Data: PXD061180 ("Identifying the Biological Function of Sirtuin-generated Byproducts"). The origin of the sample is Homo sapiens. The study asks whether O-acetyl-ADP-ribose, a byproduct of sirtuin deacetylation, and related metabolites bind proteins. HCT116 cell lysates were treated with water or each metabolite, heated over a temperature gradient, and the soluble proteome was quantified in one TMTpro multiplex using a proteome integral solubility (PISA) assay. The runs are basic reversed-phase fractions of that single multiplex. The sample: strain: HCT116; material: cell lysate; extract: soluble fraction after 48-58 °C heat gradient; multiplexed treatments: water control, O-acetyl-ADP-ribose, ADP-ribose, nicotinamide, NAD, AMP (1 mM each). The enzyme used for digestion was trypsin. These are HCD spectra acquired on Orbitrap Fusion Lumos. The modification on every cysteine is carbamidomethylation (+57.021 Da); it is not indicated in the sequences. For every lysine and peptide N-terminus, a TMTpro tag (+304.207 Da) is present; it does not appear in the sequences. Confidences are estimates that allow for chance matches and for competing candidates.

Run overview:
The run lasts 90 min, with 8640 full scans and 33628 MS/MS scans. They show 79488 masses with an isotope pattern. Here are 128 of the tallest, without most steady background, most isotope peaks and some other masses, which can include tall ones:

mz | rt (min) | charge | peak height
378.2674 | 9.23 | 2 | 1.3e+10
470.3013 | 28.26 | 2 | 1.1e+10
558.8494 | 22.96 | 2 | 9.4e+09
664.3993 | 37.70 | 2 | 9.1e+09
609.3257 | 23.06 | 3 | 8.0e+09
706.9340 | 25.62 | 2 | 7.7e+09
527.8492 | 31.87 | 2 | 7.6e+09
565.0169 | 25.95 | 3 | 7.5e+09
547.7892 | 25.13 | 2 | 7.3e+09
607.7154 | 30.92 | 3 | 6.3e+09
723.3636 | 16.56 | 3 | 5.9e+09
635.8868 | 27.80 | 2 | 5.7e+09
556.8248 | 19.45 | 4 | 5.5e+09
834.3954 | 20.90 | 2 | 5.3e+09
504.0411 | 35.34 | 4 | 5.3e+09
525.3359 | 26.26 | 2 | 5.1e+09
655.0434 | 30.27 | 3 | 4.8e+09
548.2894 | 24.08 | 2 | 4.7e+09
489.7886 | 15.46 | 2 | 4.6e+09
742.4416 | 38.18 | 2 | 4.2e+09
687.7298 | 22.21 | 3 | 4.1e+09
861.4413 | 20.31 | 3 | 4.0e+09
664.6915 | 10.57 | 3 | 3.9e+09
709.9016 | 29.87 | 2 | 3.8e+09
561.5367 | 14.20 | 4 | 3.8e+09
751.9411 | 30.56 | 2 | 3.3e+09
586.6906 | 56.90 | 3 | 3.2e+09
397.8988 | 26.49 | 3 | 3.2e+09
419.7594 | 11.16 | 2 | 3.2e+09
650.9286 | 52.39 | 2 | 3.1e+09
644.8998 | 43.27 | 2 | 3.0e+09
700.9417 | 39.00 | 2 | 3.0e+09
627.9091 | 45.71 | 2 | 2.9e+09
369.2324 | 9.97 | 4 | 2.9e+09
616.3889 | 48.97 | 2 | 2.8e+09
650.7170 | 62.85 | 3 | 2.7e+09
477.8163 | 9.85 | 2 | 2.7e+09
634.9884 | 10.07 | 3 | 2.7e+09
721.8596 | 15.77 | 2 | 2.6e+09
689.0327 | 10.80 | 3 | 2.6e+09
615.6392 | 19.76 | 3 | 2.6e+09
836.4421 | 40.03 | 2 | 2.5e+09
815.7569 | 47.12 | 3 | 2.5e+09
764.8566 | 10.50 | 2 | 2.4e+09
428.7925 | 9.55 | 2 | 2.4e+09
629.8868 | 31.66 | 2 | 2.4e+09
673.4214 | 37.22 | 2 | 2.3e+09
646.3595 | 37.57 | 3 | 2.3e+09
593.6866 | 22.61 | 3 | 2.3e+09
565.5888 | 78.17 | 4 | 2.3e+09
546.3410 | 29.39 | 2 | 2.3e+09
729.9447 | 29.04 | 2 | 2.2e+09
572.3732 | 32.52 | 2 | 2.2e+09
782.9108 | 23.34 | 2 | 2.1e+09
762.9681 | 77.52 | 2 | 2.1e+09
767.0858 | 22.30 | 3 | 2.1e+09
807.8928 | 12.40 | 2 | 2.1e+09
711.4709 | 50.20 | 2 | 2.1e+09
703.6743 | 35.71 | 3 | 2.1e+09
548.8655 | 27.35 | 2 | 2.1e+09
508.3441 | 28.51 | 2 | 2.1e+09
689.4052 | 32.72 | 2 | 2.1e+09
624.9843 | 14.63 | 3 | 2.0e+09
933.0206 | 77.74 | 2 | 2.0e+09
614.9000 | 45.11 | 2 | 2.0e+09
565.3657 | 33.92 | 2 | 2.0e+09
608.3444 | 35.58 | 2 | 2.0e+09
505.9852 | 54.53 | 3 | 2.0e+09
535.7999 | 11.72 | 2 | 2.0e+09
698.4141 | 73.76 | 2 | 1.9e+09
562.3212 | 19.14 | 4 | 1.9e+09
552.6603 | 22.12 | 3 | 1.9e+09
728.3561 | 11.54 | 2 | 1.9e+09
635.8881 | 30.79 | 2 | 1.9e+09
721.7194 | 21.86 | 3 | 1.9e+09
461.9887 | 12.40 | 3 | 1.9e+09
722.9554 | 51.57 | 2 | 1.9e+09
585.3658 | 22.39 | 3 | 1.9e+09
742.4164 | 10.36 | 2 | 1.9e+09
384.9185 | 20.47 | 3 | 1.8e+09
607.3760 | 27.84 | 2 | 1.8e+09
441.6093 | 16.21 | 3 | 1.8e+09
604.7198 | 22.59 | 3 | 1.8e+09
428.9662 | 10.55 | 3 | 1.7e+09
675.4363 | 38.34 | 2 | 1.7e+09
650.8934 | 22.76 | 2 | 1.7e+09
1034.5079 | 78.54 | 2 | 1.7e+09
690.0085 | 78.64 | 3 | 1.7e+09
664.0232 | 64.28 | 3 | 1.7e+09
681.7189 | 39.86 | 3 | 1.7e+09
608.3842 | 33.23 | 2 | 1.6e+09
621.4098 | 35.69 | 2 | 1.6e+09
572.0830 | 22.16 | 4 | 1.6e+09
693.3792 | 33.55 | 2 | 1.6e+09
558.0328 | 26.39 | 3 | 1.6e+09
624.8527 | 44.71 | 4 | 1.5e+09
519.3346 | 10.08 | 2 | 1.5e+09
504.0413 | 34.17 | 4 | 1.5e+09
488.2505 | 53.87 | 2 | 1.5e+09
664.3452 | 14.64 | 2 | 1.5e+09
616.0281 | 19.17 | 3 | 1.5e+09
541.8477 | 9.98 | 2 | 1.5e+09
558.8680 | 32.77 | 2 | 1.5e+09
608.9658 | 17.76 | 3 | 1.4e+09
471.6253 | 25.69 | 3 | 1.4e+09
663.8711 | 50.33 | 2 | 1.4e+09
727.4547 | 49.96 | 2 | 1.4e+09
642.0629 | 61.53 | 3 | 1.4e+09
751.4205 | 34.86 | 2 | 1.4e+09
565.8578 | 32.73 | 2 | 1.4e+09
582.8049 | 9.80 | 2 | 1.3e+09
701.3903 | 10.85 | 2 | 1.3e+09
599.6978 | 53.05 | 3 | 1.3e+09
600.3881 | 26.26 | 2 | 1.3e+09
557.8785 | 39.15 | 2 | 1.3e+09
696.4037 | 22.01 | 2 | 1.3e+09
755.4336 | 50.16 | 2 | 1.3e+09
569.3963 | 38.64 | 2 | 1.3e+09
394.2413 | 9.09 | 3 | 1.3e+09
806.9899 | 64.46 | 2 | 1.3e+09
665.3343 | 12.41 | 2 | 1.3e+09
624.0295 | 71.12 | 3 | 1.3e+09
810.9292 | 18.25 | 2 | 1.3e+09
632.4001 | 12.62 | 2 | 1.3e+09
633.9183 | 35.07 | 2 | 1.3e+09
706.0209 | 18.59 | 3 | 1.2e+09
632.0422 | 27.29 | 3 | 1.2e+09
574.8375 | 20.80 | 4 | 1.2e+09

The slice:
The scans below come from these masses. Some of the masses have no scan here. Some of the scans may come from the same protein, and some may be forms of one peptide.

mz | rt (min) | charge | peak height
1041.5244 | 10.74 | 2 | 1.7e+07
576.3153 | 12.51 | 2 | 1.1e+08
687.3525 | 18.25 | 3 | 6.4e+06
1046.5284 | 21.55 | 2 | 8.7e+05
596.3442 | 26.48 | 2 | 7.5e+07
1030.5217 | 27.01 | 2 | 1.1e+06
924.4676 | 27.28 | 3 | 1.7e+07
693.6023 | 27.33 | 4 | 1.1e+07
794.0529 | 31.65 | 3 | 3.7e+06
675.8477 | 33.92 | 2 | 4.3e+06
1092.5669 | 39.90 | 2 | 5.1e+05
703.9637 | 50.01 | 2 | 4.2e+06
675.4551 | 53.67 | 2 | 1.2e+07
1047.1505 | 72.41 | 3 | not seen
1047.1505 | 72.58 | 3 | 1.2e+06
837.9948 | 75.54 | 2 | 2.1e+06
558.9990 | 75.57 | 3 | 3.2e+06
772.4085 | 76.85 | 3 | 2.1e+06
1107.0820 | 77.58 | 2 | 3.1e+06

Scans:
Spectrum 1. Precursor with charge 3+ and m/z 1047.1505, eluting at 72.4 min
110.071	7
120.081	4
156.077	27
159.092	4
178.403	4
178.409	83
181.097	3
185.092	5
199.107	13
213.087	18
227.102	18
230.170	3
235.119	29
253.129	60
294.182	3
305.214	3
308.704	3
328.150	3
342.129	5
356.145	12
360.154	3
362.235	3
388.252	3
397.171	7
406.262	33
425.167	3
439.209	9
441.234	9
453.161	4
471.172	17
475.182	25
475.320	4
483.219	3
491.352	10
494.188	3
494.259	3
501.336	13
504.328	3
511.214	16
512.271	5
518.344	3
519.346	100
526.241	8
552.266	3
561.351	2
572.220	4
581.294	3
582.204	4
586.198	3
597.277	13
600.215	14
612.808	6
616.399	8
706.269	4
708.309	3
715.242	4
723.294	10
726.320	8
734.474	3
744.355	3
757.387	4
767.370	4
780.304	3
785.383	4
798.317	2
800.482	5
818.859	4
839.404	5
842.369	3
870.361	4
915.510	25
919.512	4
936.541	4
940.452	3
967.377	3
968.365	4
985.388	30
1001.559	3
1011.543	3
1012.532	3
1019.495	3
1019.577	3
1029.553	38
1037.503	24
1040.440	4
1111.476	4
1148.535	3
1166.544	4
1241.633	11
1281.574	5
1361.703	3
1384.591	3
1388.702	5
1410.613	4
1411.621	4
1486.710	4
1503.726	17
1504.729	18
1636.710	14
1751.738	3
Ranking:
* TLPPSDNPDFDPEEDEPTLEASWPH (confidence 0.99)
Assigned peaks: b2 = 519.35, y2 = 253.13, b7 = 1029.55, b1 = 406.26, y2-18 = 235.12, y1 = 156.08, PDFD internal = 475.18, b6 = 915.51, y9 = 1037.50, PD internal = 213.09, b11 M+1 = 1504.73, PE internal = 227.10, DPEE internal = 471.17, b11 = 1503.73, PPSDN internal = 511.21, y14 = 1636.71, PEEDE internal = 600.22, PT internal = 199.11, y5 = 597.28, b2-18 = 501.34, PEE internal = 356.15, b9 = 1241.63, a2 = 491.35, EPTL internal = 441.23, y3 = 439.21, y4 = 526.24, b3 = 616.40, y6 = 726.32, PPSD internal = 397.17, immonium H = 110.07, PTLEA internal = 512.27, y11 = 1281.57, b5 = 800.48, DPE internal = 342.13, PS internal = 185.09, y7 = 839.40, b10 = 1388.70, immonium W = 159.09, b11-17 = 1486.71, y10 = 1166.54, y12 M+1 = 1411.62, y12 = 1410.61, immonium F = 120.08, y14^2 = 818.86, cleaved tag = 305.21, a7 = 1001.56, PT-18 internal = 181.10, y10-18 = 1148.54, y8 = 940.45, y6-18 = 708.31, b7-18 = 1011.54, y15 = 1751.74, b7-17 = 1012.53, EPT internal = 328.15, PDF internal = 360.15, y9-18 = 1019.50

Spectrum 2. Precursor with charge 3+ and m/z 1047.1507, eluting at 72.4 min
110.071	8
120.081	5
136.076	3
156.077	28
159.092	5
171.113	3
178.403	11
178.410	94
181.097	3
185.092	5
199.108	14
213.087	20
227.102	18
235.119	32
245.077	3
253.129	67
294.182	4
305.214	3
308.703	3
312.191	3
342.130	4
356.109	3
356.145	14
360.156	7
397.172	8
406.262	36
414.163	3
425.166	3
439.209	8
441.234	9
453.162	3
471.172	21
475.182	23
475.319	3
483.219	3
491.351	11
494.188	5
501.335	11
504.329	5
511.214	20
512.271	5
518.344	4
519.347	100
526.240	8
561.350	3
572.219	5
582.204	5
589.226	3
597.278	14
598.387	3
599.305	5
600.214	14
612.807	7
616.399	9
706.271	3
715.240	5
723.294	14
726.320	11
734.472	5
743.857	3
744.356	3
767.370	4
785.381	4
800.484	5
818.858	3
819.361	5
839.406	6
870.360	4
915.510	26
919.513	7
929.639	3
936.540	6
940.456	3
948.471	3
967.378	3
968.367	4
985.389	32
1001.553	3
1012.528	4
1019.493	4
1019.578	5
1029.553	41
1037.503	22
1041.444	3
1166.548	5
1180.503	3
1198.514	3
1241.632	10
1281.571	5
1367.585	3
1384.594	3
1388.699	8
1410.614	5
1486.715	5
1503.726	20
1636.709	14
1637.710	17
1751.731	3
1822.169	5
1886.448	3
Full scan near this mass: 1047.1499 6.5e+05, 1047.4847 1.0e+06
The same precursor as scan 1 and at about the same time. Shared peaks include scan 1's y8, y9, y10, y11, y12, y14, y14^2 and y15.
Ranking:
* TLPPSDNPDFDPEEDEPTLEASWPH (confidence 0.99)
Assigned peaks: b2 = 519.35, y2 = 253.13, b7 = 1029.55, b1 = 406.26, y2-18 = 235.12, y1 = 156.08, b6 = 915.51, PDFD internal = 475.18, y9 = 1037.50, DPEE internal = 471.17, PPSDN internal = 511.21, b11 = 1503.73, PD internal = 213.09, PE internal = 227.10, y14 M+1 = 1637.71, PEE internal = 356.15, PEEDE internal = 600.21, PT internal = 199.11, y14 = 1636.71, y5 = 597.28, a2 = 491.35, y6 = 726.32, b2-18 = 501.34, b9 = 1241.63, b3 = 616.40, EPTL internal = 441.23, y4 = 526.24, PPSD internal = 397.17, b10 = 1388.70, y3 = 439.21, immonium H = 110.07, PDF internal = 360.16, y7 = 839.41, b5 = 800.48, y11 = 1281.57, immonium W = 159.09, y14^2 M+1 = 819.36, y10 = 1166.55, PS internal = 185.09, PTLEA internal = 512.27, immonium F = 120.08, y12 = 1410.61, PTLEAS internal = 599.31, DPE internal = 342.13, y9-18 = 1019.49, b7-17 = 1012.53, PTL-18 internal = 294.18, PSDN internal = 414.16, PT-18 internal = 181.10, y14^2 = 818.86, cleaved tag = 305.21, y15 = 1751.73, ED internal = 245.08, PTL internal = 312.19, a7 = 1001.55, y8 = 940.46, y24^2 = 1367.59, PT-28 internal = 171.11, b3-18 = 598.39

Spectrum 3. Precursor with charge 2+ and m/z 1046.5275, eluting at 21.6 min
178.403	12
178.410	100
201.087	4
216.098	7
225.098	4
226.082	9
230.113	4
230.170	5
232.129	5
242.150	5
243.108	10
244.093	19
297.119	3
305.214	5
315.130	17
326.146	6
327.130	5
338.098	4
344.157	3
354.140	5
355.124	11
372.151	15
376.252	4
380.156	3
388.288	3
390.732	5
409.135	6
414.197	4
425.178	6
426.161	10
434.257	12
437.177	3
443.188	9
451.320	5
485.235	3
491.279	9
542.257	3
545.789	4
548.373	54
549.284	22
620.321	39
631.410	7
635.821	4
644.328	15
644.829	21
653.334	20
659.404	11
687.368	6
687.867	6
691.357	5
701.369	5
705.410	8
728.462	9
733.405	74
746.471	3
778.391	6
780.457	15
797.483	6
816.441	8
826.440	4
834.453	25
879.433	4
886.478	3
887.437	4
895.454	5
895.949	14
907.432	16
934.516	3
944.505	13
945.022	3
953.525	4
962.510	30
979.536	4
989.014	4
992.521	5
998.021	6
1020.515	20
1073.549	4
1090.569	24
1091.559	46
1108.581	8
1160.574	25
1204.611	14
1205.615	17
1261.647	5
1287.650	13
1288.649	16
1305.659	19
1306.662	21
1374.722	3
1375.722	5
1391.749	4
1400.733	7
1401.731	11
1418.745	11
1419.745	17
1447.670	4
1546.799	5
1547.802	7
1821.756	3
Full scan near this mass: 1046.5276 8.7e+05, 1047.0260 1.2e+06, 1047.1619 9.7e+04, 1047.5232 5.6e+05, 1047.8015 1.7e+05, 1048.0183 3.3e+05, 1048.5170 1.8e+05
Ranking:
* EDAITQQNTIQNEAVN (confidence 0.99)
Assigned peaks: b4 = 733.41, b3 = 620.32, b6 = 962.51, b5 = 834.45, b7 = 1090.57, b2 = 549.28, b9 M+1 = 1306.66, b9 = 1305.66, b10 M+1 = 1419.75, NEA internal = 315.13, b8 M+1 = 1205.62, b9-18 M+1 = 1288.65, QNE internal = 372.15, b8 = 1204.61, b6-18 = 944.51, b9-18 = 1287.65, b1 = 434.26, b10 = 1418.75, b10-18 M+1 = 1401.73, QNEA internal = 443.19, a4 = 705.41, b5-18 = 816.44, b11 M+1 = 1547.80, b10-18 = 1400.73, QNT-18 internal = 326.15, y2 = 232.13, b11 = 1546.80, QNE-18 internal = 354.14, cleaved tag = 305.21, b7-17 = 1073.55, y4-18 = 414.20, NEA-18 internal = 297.12, a6 = 934.52, IQNE internal = 485.24, QNT internal = 344.16

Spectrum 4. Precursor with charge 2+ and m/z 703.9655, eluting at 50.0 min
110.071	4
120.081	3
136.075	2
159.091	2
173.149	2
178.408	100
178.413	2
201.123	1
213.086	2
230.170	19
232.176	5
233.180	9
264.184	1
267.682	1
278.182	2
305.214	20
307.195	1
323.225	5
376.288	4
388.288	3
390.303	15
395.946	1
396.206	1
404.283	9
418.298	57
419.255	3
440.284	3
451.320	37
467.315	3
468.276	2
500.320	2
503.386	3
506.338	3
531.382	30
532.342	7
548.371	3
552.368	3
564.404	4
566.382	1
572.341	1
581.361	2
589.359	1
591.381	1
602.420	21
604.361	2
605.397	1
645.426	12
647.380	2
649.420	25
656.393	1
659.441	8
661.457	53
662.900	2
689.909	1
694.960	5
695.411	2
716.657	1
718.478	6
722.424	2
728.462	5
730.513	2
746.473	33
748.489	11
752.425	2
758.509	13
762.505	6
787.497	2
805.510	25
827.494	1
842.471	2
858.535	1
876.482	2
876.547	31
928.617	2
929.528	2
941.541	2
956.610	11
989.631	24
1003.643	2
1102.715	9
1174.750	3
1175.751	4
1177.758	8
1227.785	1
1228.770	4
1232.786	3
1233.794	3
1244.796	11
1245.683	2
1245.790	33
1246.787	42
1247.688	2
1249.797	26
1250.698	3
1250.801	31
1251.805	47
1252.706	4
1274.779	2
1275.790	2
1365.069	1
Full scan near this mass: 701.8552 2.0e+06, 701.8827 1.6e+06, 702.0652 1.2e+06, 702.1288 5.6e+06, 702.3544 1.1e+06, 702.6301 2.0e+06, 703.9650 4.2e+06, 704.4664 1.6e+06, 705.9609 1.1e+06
Ranking:
* ILQVTPK (confidence 0.30)
* IIQVTPK (confidence 0.30)
* LLQVTPK (confidence 0.30)
* INLTPLK (confidence 0.05)
Assigned peaks for the leading candidate: b1 = 418.30, y1 = 451.32, y5 = 876.55, b2 = 531.38, y3 = 649.42, y6 = 989.63, cleaved tag = 305.21, a1 = 390.30, b4 = 758.51, y4 = 748.49, b6 = 956.61, b3 = 659.44, parent-18^2 = 694.96, a2 = 503.39, y2 = 548.37, a6 = 928.62, a4 = 730.51, y5-18 = 858.54

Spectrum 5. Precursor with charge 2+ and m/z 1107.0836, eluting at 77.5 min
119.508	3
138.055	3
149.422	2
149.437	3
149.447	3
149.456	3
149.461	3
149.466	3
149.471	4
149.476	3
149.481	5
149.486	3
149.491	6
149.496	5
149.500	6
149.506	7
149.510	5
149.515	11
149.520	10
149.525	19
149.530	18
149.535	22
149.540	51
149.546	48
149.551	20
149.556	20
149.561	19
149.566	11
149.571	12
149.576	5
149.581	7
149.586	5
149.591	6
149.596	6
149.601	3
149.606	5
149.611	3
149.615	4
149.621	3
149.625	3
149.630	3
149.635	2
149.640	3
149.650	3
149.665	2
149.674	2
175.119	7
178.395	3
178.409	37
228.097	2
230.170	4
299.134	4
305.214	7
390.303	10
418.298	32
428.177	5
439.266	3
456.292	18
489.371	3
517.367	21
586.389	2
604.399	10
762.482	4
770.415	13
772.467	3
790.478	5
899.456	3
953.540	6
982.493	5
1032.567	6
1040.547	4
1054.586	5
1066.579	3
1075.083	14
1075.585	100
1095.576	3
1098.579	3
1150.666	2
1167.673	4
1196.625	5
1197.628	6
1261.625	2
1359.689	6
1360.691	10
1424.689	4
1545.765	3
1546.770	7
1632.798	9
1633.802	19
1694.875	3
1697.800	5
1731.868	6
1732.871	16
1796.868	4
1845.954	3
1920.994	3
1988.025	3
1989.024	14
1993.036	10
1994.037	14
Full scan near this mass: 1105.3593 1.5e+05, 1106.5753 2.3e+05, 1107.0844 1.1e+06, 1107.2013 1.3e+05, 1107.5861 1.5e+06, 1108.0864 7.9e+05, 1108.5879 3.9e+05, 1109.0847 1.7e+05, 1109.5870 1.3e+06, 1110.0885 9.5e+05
Ranking:
* LVSWYTLM(ox)EGQEPIAR (confidence 0.99)
Assigned peaks: b1 = 418.30, b2 = 517.37, y4 = 456.29, parent-64^2 = 1075.08, y7 = 770.42, b3 = 604.40, y12-64 M+1 = 1360.69, a1 = 390.30, y14-64 = 1632.80, cleaved tag = 305.21, y1 = 175.12, y11-64 M+1 = 1197.63, y12-64 = 1359.69, y15-64 = 1731.87, b5 = 953.54, b6 = 1054.59, y11-64 = 1196.63, y9-64 = 982.49, b4 = 790.48, a4 = 762.48, b7 = 1167.67, y13-64 = 1545.77, y10-64 = 1095.58, parent-17^2 = 1098.58, y8 = 899.46, a2 = 489.37, b4-18 = 772.47, y4-17 = 439.27, b3-18 = 586.39

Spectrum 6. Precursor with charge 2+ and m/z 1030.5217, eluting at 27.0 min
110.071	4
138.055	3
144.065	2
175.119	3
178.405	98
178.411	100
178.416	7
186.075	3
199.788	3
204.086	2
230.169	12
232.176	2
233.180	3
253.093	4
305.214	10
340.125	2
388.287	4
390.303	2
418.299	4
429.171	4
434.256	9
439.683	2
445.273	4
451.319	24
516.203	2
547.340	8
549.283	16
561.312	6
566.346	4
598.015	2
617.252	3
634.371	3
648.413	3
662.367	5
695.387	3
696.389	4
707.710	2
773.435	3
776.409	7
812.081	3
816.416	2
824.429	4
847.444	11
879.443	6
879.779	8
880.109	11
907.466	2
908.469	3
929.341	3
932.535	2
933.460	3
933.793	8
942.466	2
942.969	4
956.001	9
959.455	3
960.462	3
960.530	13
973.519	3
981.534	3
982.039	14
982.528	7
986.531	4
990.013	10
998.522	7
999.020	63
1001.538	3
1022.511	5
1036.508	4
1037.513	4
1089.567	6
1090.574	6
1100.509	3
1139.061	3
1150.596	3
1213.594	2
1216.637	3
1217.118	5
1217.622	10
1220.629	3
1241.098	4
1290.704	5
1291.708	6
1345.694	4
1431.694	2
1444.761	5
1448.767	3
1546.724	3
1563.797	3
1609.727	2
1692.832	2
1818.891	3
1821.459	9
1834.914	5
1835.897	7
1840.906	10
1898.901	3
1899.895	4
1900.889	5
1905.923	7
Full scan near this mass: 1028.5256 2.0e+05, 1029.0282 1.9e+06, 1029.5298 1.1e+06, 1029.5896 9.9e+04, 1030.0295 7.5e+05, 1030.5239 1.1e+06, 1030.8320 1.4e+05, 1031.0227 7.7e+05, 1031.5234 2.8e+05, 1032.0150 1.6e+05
Ranking:
* EDINAIEM(ox)EEDK (confidence 0.99)
Assigned peaks: y1 = 451.32, b2 = 549.28, b6 = 960.53, b5 = 847.44, cleaved tag = 305.21, b1 = 434.26, parent-64^2 = 998.52, b4 = 776.41, b7 M+1 = 1090.57, b7 = 1089.57, b3 = 662.37, y4 = 824.43, y6-64 M+1 = 1037.51, y2 = 566.35, y6-64 = 1036.51, y3 = 695.39, a3 = 634.37, y8-64 = 1220.63, y6 = 1100.51, b11 = 1609.73, y7 = 1213.59, y5-64 = 907.47, a6 = 932.54

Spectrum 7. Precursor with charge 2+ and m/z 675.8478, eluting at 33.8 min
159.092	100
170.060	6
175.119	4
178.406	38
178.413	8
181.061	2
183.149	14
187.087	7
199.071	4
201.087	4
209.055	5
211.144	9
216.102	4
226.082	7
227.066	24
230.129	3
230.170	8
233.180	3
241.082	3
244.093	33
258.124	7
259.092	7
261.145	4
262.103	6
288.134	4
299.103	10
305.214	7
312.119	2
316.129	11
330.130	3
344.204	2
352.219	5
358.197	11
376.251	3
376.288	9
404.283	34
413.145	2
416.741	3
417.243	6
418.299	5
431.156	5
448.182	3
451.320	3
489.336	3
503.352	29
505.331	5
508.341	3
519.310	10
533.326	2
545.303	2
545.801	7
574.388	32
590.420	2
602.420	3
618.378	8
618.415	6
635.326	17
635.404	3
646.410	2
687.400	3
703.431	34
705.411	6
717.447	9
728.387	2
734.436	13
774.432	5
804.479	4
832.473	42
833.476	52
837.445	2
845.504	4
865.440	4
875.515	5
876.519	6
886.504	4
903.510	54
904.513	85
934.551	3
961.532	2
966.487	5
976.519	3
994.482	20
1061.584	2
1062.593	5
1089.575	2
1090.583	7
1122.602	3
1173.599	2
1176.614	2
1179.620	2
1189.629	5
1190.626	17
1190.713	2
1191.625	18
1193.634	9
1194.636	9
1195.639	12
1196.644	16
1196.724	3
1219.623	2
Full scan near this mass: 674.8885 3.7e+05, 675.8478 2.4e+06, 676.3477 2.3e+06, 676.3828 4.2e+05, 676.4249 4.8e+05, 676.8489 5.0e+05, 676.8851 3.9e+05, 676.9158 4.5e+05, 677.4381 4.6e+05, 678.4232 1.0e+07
Ranking:
* VVAEEAWEN (confidence 0.99)
Assigned peaks: immonium W = 159.09, b6 = 903.51, b5 = 832.47, b1 = 404.28, b4 = 703.43, y2-18 = 244.09, b3 = 574.39, b2 = 503.35, a1 = 376.29, cleaved tag = 305.21, y2 = 262.10, y3-17 = 431.16, a6 = 875.52, a5 = 804.48, AEE internal = 330.13, y3 = 448.18, AEE-18 internal = 312.12

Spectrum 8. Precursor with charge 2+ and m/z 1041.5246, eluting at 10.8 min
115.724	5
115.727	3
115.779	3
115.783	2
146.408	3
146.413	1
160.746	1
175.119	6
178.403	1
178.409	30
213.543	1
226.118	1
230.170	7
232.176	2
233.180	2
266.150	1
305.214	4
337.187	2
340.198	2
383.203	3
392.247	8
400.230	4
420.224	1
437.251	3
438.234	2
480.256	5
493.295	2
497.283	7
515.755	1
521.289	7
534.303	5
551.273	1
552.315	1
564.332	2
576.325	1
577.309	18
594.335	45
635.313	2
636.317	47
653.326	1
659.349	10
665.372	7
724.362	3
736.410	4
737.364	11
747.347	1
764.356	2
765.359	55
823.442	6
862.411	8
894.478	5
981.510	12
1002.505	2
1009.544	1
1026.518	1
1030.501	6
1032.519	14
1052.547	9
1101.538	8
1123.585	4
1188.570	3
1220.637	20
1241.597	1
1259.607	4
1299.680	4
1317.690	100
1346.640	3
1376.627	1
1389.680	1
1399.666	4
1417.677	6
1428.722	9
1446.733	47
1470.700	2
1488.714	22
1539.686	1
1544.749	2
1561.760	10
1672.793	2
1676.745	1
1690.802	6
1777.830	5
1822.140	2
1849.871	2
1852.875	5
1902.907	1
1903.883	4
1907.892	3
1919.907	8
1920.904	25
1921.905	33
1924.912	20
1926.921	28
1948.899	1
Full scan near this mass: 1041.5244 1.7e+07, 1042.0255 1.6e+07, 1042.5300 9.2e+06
Ranking:
* SEDEPPAASASAAPPPQR (confidence 0.99)
Assigned peaks: y14 = 1317.69, b4 = 765.36, y15 = 1446.73, b3 = 636.32, y5 = 594.34, b13 = 1488.71, y13 = 1220.64, y5-17 = 577.31, parent-18^2 = 1032.52, y10 = 981.51, a4 = 737.36, y16 = 1561.76, y14^2 = 659.35, y11 = 1052.55, y15-18 = 1428.72, b5 = 862.41, b1 = 392.25, b8 = 1101.54, y4 = 497.28, b2 = 521.29, y6 = 665.37, y17 = 1690.80, b7 = 1030.50, b12 = 1417.68, y1 = 175.12, y8 = 823.44, y4-17 = 480.26, y9 = 894.48, y7 = 736.41, y14-18 = 1299.68, b12-18 = 1399.67, y12 = 1123.59, b10 = 1259.61, cleaved tag = 305.21, y3 = 400.23, y3-17 = 383.20, b11 = 1346.64, b9 = 1188.57, b13-18 = 1470.70, a7 = 1002.51, a2 = 493.30, PPAA internal = 337.19, y17-18 = 1672.79, b4-18 = 747.35, b10-18 = 1241.60, a12 = 1389.68, PPA internal = 266.15, PQ internal = 226.12, PPPQ internal = 420.22

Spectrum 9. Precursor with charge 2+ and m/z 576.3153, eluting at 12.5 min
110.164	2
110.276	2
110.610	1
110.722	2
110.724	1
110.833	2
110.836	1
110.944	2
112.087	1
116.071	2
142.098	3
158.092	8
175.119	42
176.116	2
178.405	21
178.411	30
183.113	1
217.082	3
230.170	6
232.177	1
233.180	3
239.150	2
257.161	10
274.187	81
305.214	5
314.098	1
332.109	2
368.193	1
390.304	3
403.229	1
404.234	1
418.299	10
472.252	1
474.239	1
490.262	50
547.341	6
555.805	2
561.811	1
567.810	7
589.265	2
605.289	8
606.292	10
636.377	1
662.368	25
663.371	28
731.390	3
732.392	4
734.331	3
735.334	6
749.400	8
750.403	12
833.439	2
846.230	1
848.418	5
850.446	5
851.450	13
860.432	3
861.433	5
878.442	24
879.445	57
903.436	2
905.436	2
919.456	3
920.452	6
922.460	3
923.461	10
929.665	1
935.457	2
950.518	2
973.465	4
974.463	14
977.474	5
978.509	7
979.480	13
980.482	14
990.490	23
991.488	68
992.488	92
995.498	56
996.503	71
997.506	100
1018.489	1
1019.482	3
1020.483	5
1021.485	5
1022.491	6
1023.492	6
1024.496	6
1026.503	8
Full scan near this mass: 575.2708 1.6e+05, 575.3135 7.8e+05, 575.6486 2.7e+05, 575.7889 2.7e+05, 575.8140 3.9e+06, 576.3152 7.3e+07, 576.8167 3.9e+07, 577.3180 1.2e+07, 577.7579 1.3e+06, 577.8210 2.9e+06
Ranking:
* LEDSEVR (confidence 0.99)
Assigned peaks: y2 = 274.19, y4 = 490.26, y1 = 175.12, b3 = 662.37, b5 = 878.44, b1 = 418.30, y2-17 = 257.16, y1-17 = 158.09, b4 = 749.40, y5 = 605.29, b2 = 547.34, a5 = 850.45, cleaved tag = 305.21, y6 = 734.33, b5-18 = 860.43, a1 = 390.30, b4-18 = 731.39, EDS internal = 332.11, EDS-18 internal = 314.10, immonium R-17 = 112.09, y3 = 403.23, y4-18 = 472.25

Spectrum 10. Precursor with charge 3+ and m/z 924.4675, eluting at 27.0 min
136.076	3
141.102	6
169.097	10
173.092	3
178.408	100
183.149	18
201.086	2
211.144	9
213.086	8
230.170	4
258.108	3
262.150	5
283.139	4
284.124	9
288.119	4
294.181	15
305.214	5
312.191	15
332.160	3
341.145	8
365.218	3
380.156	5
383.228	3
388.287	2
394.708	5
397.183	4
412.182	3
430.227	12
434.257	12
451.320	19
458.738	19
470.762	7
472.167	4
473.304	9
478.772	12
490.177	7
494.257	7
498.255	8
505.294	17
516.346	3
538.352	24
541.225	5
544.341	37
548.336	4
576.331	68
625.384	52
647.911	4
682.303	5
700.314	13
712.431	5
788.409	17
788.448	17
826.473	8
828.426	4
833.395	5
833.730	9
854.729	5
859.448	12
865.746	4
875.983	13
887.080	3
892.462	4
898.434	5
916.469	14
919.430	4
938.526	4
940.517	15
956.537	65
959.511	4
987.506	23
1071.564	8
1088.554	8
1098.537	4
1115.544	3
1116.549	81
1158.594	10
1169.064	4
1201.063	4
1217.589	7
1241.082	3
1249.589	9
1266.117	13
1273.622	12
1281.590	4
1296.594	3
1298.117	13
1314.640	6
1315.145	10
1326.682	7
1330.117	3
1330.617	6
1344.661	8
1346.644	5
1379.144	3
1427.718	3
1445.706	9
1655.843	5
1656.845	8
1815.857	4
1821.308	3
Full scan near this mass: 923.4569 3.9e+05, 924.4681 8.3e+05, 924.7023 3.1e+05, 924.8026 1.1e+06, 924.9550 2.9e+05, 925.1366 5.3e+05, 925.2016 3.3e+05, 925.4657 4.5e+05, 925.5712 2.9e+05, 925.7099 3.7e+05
Ranking:
* EAAPDAGAEPITADSDPAYSSK (confidence 0.99)
Assigned peaks: b9 = 1116.55, b3 = 576.33, y6 = 956.54, y3 = 625.38, y2 = 538.35, b8 = 987.51, y1 = 451.32, PI-28 internal = 183.15, b5 = 788.41, y4 = 788.45, b2 = 505.29, PIT internal = 312.19, PIT-18 internal = 294.18, b7 = 916.47, y6^2 = 478.77, y9 = 1273.62, b6 = 859.45, b1 = 434.26, y8 = 1158.59, AP internal = 169.10, y11 = 1445.71, APD internal = 284.12, PI internal = 211.14, PITAD internal = 498.26, y10 = 1344.66, PD internal = 213.09, y13 M+1 = 1656.85, PDAG internal = 341.15, y7 = 1071.56, a9 = 1088.55, b11 = 1326.68, AP-28 internal = 141.10, y13 = 1655.84, cleaved tag = 305.21, PDAGAE internal = 541.23, b16 = 1815.86, a8 = 959.51, a3 = 548.34, TAD internal = 288.12, y19^2 = 1098.54, y6-18 = 938.53, y13^2 = 828.43, GAE internal = 258.11, PAY internal = 332.16, PDAGA internal = 412.18, immonium Y = 136.08, PITA internal = 383.23, TA internal = 173.09, AE internal = 201.09

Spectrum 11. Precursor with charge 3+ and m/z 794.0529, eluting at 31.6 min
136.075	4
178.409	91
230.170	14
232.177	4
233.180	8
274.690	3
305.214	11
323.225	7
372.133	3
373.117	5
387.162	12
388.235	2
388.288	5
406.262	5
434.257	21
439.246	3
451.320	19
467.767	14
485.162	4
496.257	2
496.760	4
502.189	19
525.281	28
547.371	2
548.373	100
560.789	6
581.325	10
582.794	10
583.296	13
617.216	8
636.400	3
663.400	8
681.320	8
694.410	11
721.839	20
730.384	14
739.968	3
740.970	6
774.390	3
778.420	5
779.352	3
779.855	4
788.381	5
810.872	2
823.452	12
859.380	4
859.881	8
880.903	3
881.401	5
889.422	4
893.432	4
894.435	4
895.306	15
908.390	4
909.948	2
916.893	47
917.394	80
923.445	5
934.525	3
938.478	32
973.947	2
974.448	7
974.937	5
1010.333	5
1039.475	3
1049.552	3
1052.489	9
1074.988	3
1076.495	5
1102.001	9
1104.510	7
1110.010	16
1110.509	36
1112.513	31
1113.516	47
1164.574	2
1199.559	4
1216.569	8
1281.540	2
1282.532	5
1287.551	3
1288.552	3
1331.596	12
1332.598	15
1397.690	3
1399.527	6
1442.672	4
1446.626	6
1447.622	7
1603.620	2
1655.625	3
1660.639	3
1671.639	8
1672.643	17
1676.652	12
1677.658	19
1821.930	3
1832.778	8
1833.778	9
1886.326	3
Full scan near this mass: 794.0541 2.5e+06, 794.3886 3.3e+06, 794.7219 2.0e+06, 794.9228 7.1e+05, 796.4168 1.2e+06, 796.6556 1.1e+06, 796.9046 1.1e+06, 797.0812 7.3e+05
Ranking:
* EFLEDYDDDRDDPK (confidence 0.99)
Assigned peaks: y2 = 548.37, b12^2 M+1 = 917.39, b12^2 = 916.89, b5 = 938.48, y6^2 = 525.28, b1 = 434.26, y9^2 = 721.84, DDDR internal = 502.19, y1 = 451.32, b8 M+1 = 1332.60, y5^2 = 467.77, y7^2 M+1 = 583.30, b8 = 1331.60, DDR internal = 387.16, b4 = 823.45, cleaved tag = 305.21, b3 = 694.41, y7^2 = 582.79, b2 = 581.33, b12 M+1 = 1833.78, b11^2 M+1 = 859.88, b7 = 1216.57, y3 = 663.40, b12 = 1832.78, b9 M+1 = 1447.62, b9 = 1446.63, y4 = 778.42, a1 = 406.26, parent-17^3 = 788.38, b11^2 = 859.38, y9 = 1442.67, y10^2 M+1 = 779.86, immonium Y = 136.08, y5 = 934.53, y6 = 1049.55, y10^2 = 779.35, y2^2 = 274.69, y7 = 1164.57, y13^2 = 973.95

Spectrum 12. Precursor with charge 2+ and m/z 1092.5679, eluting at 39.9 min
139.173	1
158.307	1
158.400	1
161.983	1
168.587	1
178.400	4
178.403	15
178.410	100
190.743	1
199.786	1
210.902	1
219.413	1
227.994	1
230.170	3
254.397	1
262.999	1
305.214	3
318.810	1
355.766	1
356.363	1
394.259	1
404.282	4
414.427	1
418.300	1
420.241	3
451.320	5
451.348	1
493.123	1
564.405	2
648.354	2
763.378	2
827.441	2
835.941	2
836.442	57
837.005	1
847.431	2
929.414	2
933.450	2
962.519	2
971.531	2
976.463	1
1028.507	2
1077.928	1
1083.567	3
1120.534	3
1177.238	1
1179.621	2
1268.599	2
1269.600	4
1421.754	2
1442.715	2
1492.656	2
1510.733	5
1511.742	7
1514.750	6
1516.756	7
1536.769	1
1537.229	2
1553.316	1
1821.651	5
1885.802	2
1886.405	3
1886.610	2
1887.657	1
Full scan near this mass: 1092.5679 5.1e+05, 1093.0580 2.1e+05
Ranking:
* DLDDIEDENEQLK (confidence 0.90)
Assigned peaks: y1 = 451.32, cleaved tag = 305.21, b7 = 1120.53, b1 = 420.24, parent-18^2 = 1083.57, b3 = 648.35, b4 = 763.38, y7 = 1179.62, y9 = 1421.75, y2 = 564.41, b10 = 1492.66, y10 = 1536.77

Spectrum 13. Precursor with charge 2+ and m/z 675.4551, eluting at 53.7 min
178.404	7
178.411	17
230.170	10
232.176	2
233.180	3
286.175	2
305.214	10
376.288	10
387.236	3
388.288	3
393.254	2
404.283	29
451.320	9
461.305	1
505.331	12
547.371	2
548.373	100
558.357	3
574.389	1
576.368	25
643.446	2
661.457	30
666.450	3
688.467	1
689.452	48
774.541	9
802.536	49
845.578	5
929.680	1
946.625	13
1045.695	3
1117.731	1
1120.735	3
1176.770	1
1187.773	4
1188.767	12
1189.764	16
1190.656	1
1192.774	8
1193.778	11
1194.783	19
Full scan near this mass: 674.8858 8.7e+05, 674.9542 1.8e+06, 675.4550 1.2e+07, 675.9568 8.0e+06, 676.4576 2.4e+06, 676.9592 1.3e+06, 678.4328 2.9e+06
Ranking:
* ISALIPK (confidence 0.45)
* IASLIPK (confidence 0.30)
* anything else (confidence 0.25)
The order of two neighbouring residues is in doubt.
Assigned peaks for the leading candidate: y2 = 548.37, b5 = 802.54, b4 = 689.45, y3 = 661.46, b3 = 576.37, b2 = 505.33, cleaved tag = 305.21, y1 = 451.32, y4 = 774.54, y5 = 845.58, b3-18 = 558.36, parent-18^2 = 666.45, y3-18 = 643.45

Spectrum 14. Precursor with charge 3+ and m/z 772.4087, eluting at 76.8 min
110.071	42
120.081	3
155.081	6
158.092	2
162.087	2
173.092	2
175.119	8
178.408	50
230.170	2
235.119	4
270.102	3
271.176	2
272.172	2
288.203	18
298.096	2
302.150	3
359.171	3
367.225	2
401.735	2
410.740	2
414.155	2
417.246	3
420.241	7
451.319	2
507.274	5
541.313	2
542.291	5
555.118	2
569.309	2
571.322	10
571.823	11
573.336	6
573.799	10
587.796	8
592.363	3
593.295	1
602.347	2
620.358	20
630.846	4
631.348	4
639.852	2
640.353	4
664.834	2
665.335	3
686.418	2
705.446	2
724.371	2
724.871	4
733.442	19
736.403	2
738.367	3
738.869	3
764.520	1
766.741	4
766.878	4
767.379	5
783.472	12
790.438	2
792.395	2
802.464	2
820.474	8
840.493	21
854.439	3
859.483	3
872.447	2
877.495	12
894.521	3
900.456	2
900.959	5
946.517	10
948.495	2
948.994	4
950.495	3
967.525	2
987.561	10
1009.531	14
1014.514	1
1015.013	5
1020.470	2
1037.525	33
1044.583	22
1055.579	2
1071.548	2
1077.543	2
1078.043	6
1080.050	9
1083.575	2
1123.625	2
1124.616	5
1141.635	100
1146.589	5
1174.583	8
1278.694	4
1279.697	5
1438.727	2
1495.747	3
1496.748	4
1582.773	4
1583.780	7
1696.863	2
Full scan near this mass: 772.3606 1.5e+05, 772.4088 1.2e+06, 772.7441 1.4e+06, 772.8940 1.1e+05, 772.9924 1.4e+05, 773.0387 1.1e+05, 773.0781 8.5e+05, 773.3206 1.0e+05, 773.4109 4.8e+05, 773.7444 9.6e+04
Ranking:
* DSLLSGCHPGFGPLGVELR (confidence 0.99)
Assigned peaks: y11 = 1141.64, immonium H = 110.07, b7 = 1037.53, y10 = 1044.58, y8 = 840.49, b3 = 620.36, b4 = 733.44, y2 = 288.20, a7 = 1009.53, y7 = 783.47, b6 = 877.50, y11^2 M+1 = 571.82, y9 = 987.56, y11^2 = 571.32, y1 = 175.12, b8^2 = 587.80, b5 = 820.47, b8 = 1174.58, b1 = 420.24, y15 M+1 = 1583.78, y5 = 573.34, PG internal = 155.08, b2 = 507.27, b12^2 M+1 = 767.38, b15^2 M+1 = 900.96, a8 = 1146.59, y12 M+1 = 1279.70, y11-17 = 1124.62, y12-18^2 M+1 = 631.35, y12 = 1278.69, y15 = 1582.77, y14 M+1 = 1496.75, y18^2 M+1 = 948.99, HP internal = 235.12, b12^2 = 766.88, parent-17^3 = 766.74, y12-18^2 = 630.85, b11^2 M+1 = 738.87, b6-18 = 859.48, a3 = 592.36, PGFG internal = 359.17, immonium F = 120.08, CH-28 internal = 270.10, y3 = 417.25, b10^2 M+1 = 665.34, PGF internal = 302.15, b11^2 = 738.37, y14 = 1495.75, y18^2 = 948.50, a4 = 705.45, b5-18 = 802.46, b15^2 = 900.46, b10^2 = 664.83, y12^2 = 639.85, y2-17 = 271.18, y11-18 = 1123.63, y13 = 1438.73, y6 = 686.42, y1-17 = 158.09, b3-18 = 602.35, CH internal = 298.10, PGFGPL internal = 569.31, b17^2 = 1014.51

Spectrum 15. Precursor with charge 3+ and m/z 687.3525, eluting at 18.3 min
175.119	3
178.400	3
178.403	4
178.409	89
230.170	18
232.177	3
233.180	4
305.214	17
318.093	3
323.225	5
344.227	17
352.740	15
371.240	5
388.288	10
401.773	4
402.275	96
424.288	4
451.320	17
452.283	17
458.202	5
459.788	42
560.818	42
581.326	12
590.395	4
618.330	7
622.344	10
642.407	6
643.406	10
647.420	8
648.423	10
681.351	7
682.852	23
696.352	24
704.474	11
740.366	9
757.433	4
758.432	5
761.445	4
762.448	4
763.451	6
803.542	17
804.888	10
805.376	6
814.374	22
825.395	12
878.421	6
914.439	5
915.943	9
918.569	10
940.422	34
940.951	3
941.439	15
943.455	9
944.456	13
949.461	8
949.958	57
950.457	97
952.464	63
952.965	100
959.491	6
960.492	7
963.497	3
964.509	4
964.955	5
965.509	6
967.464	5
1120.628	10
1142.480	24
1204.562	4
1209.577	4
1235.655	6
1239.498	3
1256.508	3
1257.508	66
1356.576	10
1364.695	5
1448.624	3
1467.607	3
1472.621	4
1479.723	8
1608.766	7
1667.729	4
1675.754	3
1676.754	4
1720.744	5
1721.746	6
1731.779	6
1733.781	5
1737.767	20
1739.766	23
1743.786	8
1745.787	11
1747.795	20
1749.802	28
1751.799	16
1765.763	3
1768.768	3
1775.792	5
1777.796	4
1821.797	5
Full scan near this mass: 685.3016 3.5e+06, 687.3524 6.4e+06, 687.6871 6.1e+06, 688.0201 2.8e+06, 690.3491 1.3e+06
Ranking:
* FEDEDSDDVPRK (confidence 0.99)
Assigned peaks: y4^2 = 402.28, b8 = 1257.51, y7^2 = 560.82, y5^2 = 459.79, b5 = 940.42, b7 = 1142.48, b3 = 696.35, y9^2 = 682.85, y1 = 451.32, y4 = 803.54, b1 = 452.28, y3-17^2 = 344.23, cleaved tag = 305.21, y3^2 = 352.74, b2 = 581.33, b4 = 825.40, y3 = 704.47, y7 = 1120.63, y5 = 918.57, b9 = 1356.58, y11^2 = 804.89, y10^2 = 740.37, y10 = 1479.72, y8^2 = 618.33, parent-18^3 = 681.35, y11 = 1608.77, y8 = 1235.66, b11^2 = 805.38, y9 = 1364.70, a1 = 424.29, y2-17 = 590.40, b8-18 = 1239.50, DSD internal = 318.09

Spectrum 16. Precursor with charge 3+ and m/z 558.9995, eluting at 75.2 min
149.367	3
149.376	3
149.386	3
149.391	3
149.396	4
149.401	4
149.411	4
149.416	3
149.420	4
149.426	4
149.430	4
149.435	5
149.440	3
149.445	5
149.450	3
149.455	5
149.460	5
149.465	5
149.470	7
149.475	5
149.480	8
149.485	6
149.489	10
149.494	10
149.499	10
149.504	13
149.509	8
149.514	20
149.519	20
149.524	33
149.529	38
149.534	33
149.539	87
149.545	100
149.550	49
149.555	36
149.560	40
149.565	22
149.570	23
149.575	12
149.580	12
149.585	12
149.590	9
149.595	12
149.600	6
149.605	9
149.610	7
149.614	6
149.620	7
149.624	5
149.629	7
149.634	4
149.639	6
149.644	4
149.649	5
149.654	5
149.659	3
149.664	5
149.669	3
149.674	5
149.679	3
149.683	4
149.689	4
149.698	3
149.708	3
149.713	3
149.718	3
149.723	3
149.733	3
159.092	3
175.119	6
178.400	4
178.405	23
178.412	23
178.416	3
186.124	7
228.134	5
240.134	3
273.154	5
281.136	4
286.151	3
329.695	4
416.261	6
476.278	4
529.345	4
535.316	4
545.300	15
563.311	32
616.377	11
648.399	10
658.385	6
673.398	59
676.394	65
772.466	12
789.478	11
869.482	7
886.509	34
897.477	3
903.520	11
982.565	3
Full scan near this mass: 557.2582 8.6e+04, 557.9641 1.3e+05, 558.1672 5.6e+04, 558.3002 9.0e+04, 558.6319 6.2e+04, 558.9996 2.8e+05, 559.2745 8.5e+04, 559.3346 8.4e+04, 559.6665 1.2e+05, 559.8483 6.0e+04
Ranking:
* NGSLINVGSLLQR (confidence 0.99)
Assigned peaks: b4 = 676.39, y6 = 673.40, y8 = 886.51, b3 = 563.31, b3-18 = 545.30, y7 = 772.47, y5 = 616.38, b6 = 903.52, b5 = 789.48, a4 = 648.40, y8-17 = 869.48, b4-18 = 658.39, y1 = 175.12, y3 = 416.26, y4 = 529.35, b2 = 476.28, a3 = 535.32, y9-17 = 982.57, y2-17 = 286.15

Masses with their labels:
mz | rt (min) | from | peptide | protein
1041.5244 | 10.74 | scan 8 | SEDEPPAASASAAPPPQR | PAWR
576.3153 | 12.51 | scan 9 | LEDSEVR | CCAR2
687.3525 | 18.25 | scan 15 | FEDEDSDDVPRK | RBM25
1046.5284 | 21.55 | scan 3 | EDAITQQNTIQNEAVN | PAWR
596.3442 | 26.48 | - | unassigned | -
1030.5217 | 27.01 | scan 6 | EDINAIEM(ox)EEDK | RBM25
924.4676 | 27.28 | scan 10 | EAAPDAGAEPITADSDPAYSSK | CCAR2
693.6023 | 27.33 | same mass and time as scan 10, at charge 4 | EAAPDAGAEPITADSDPAYSSK | CCAR2
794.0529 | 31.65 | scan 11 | EFLEDYDDDRDDPK | RBM25
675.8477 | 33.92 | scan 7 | VVAEEAWEN | USP15
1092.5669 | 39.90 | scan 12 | DLDDIEDENEQLK | PAWR
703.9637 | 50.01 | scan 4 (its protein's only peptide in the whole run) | ILQVTPK (I or L uncertain) | IGSF10 (or a close relative) (rests on one peptide)
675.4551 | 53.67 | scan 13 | ISALIPK (only a guess) | -
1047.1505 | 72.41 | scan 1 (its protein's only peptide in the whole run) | TLPPSDNPDFDPEEDEPTLEASWPH | PPP2R5A (rests on one peptide)
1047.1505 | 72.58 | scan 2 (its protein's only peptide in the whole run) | TLPPSDNPDFDPEEDEPTLEASWPH | PPP2R5A (rests on one peptide)
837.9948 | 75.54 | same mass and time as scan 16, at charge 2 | NGSLINVGSLLQR | CCAR2
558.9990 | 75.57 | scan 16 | NGSLINVGSLLQR | CCAR2
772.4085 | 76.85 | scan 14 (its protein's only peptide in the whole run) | DSLLSGCHPGFGPLGVELR | POLG2 (rests on one peptide)
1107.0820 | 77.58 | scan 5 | LVSWYTLM(ox)EGQEPIAR | USP15

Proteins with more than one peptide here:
- Scans 3, 8 and 12: 3 peptides of PRKC apoptosis WT1 regulator protein (PAWR, Q96IZ0). These scans cover residues 108-125, 190-205 and 313-325 of its 340 residues.
- Scans 5 and 7: 2 peptides of Ubiquitin carboxyl-terminal hydrolase 15 (USP15, Q9Y4E8). These scans cover residues 100-115 and 417-425 of its 981 residues.
- Scans 6, 11 and 15: 3 peptides of RNA-binding protein 25 (RBM25, P49756). These scans cover residues 262-273, 498-511 and 698-709 of its 843 residues.
- Scans 9, 10 and 16: 3 peptides of Cell cycle and apoptosis regulator protein 2 (CCAR2, Q8N163). These scans cover residues 288-309, 668-674 and 806-818 of its 923 residues.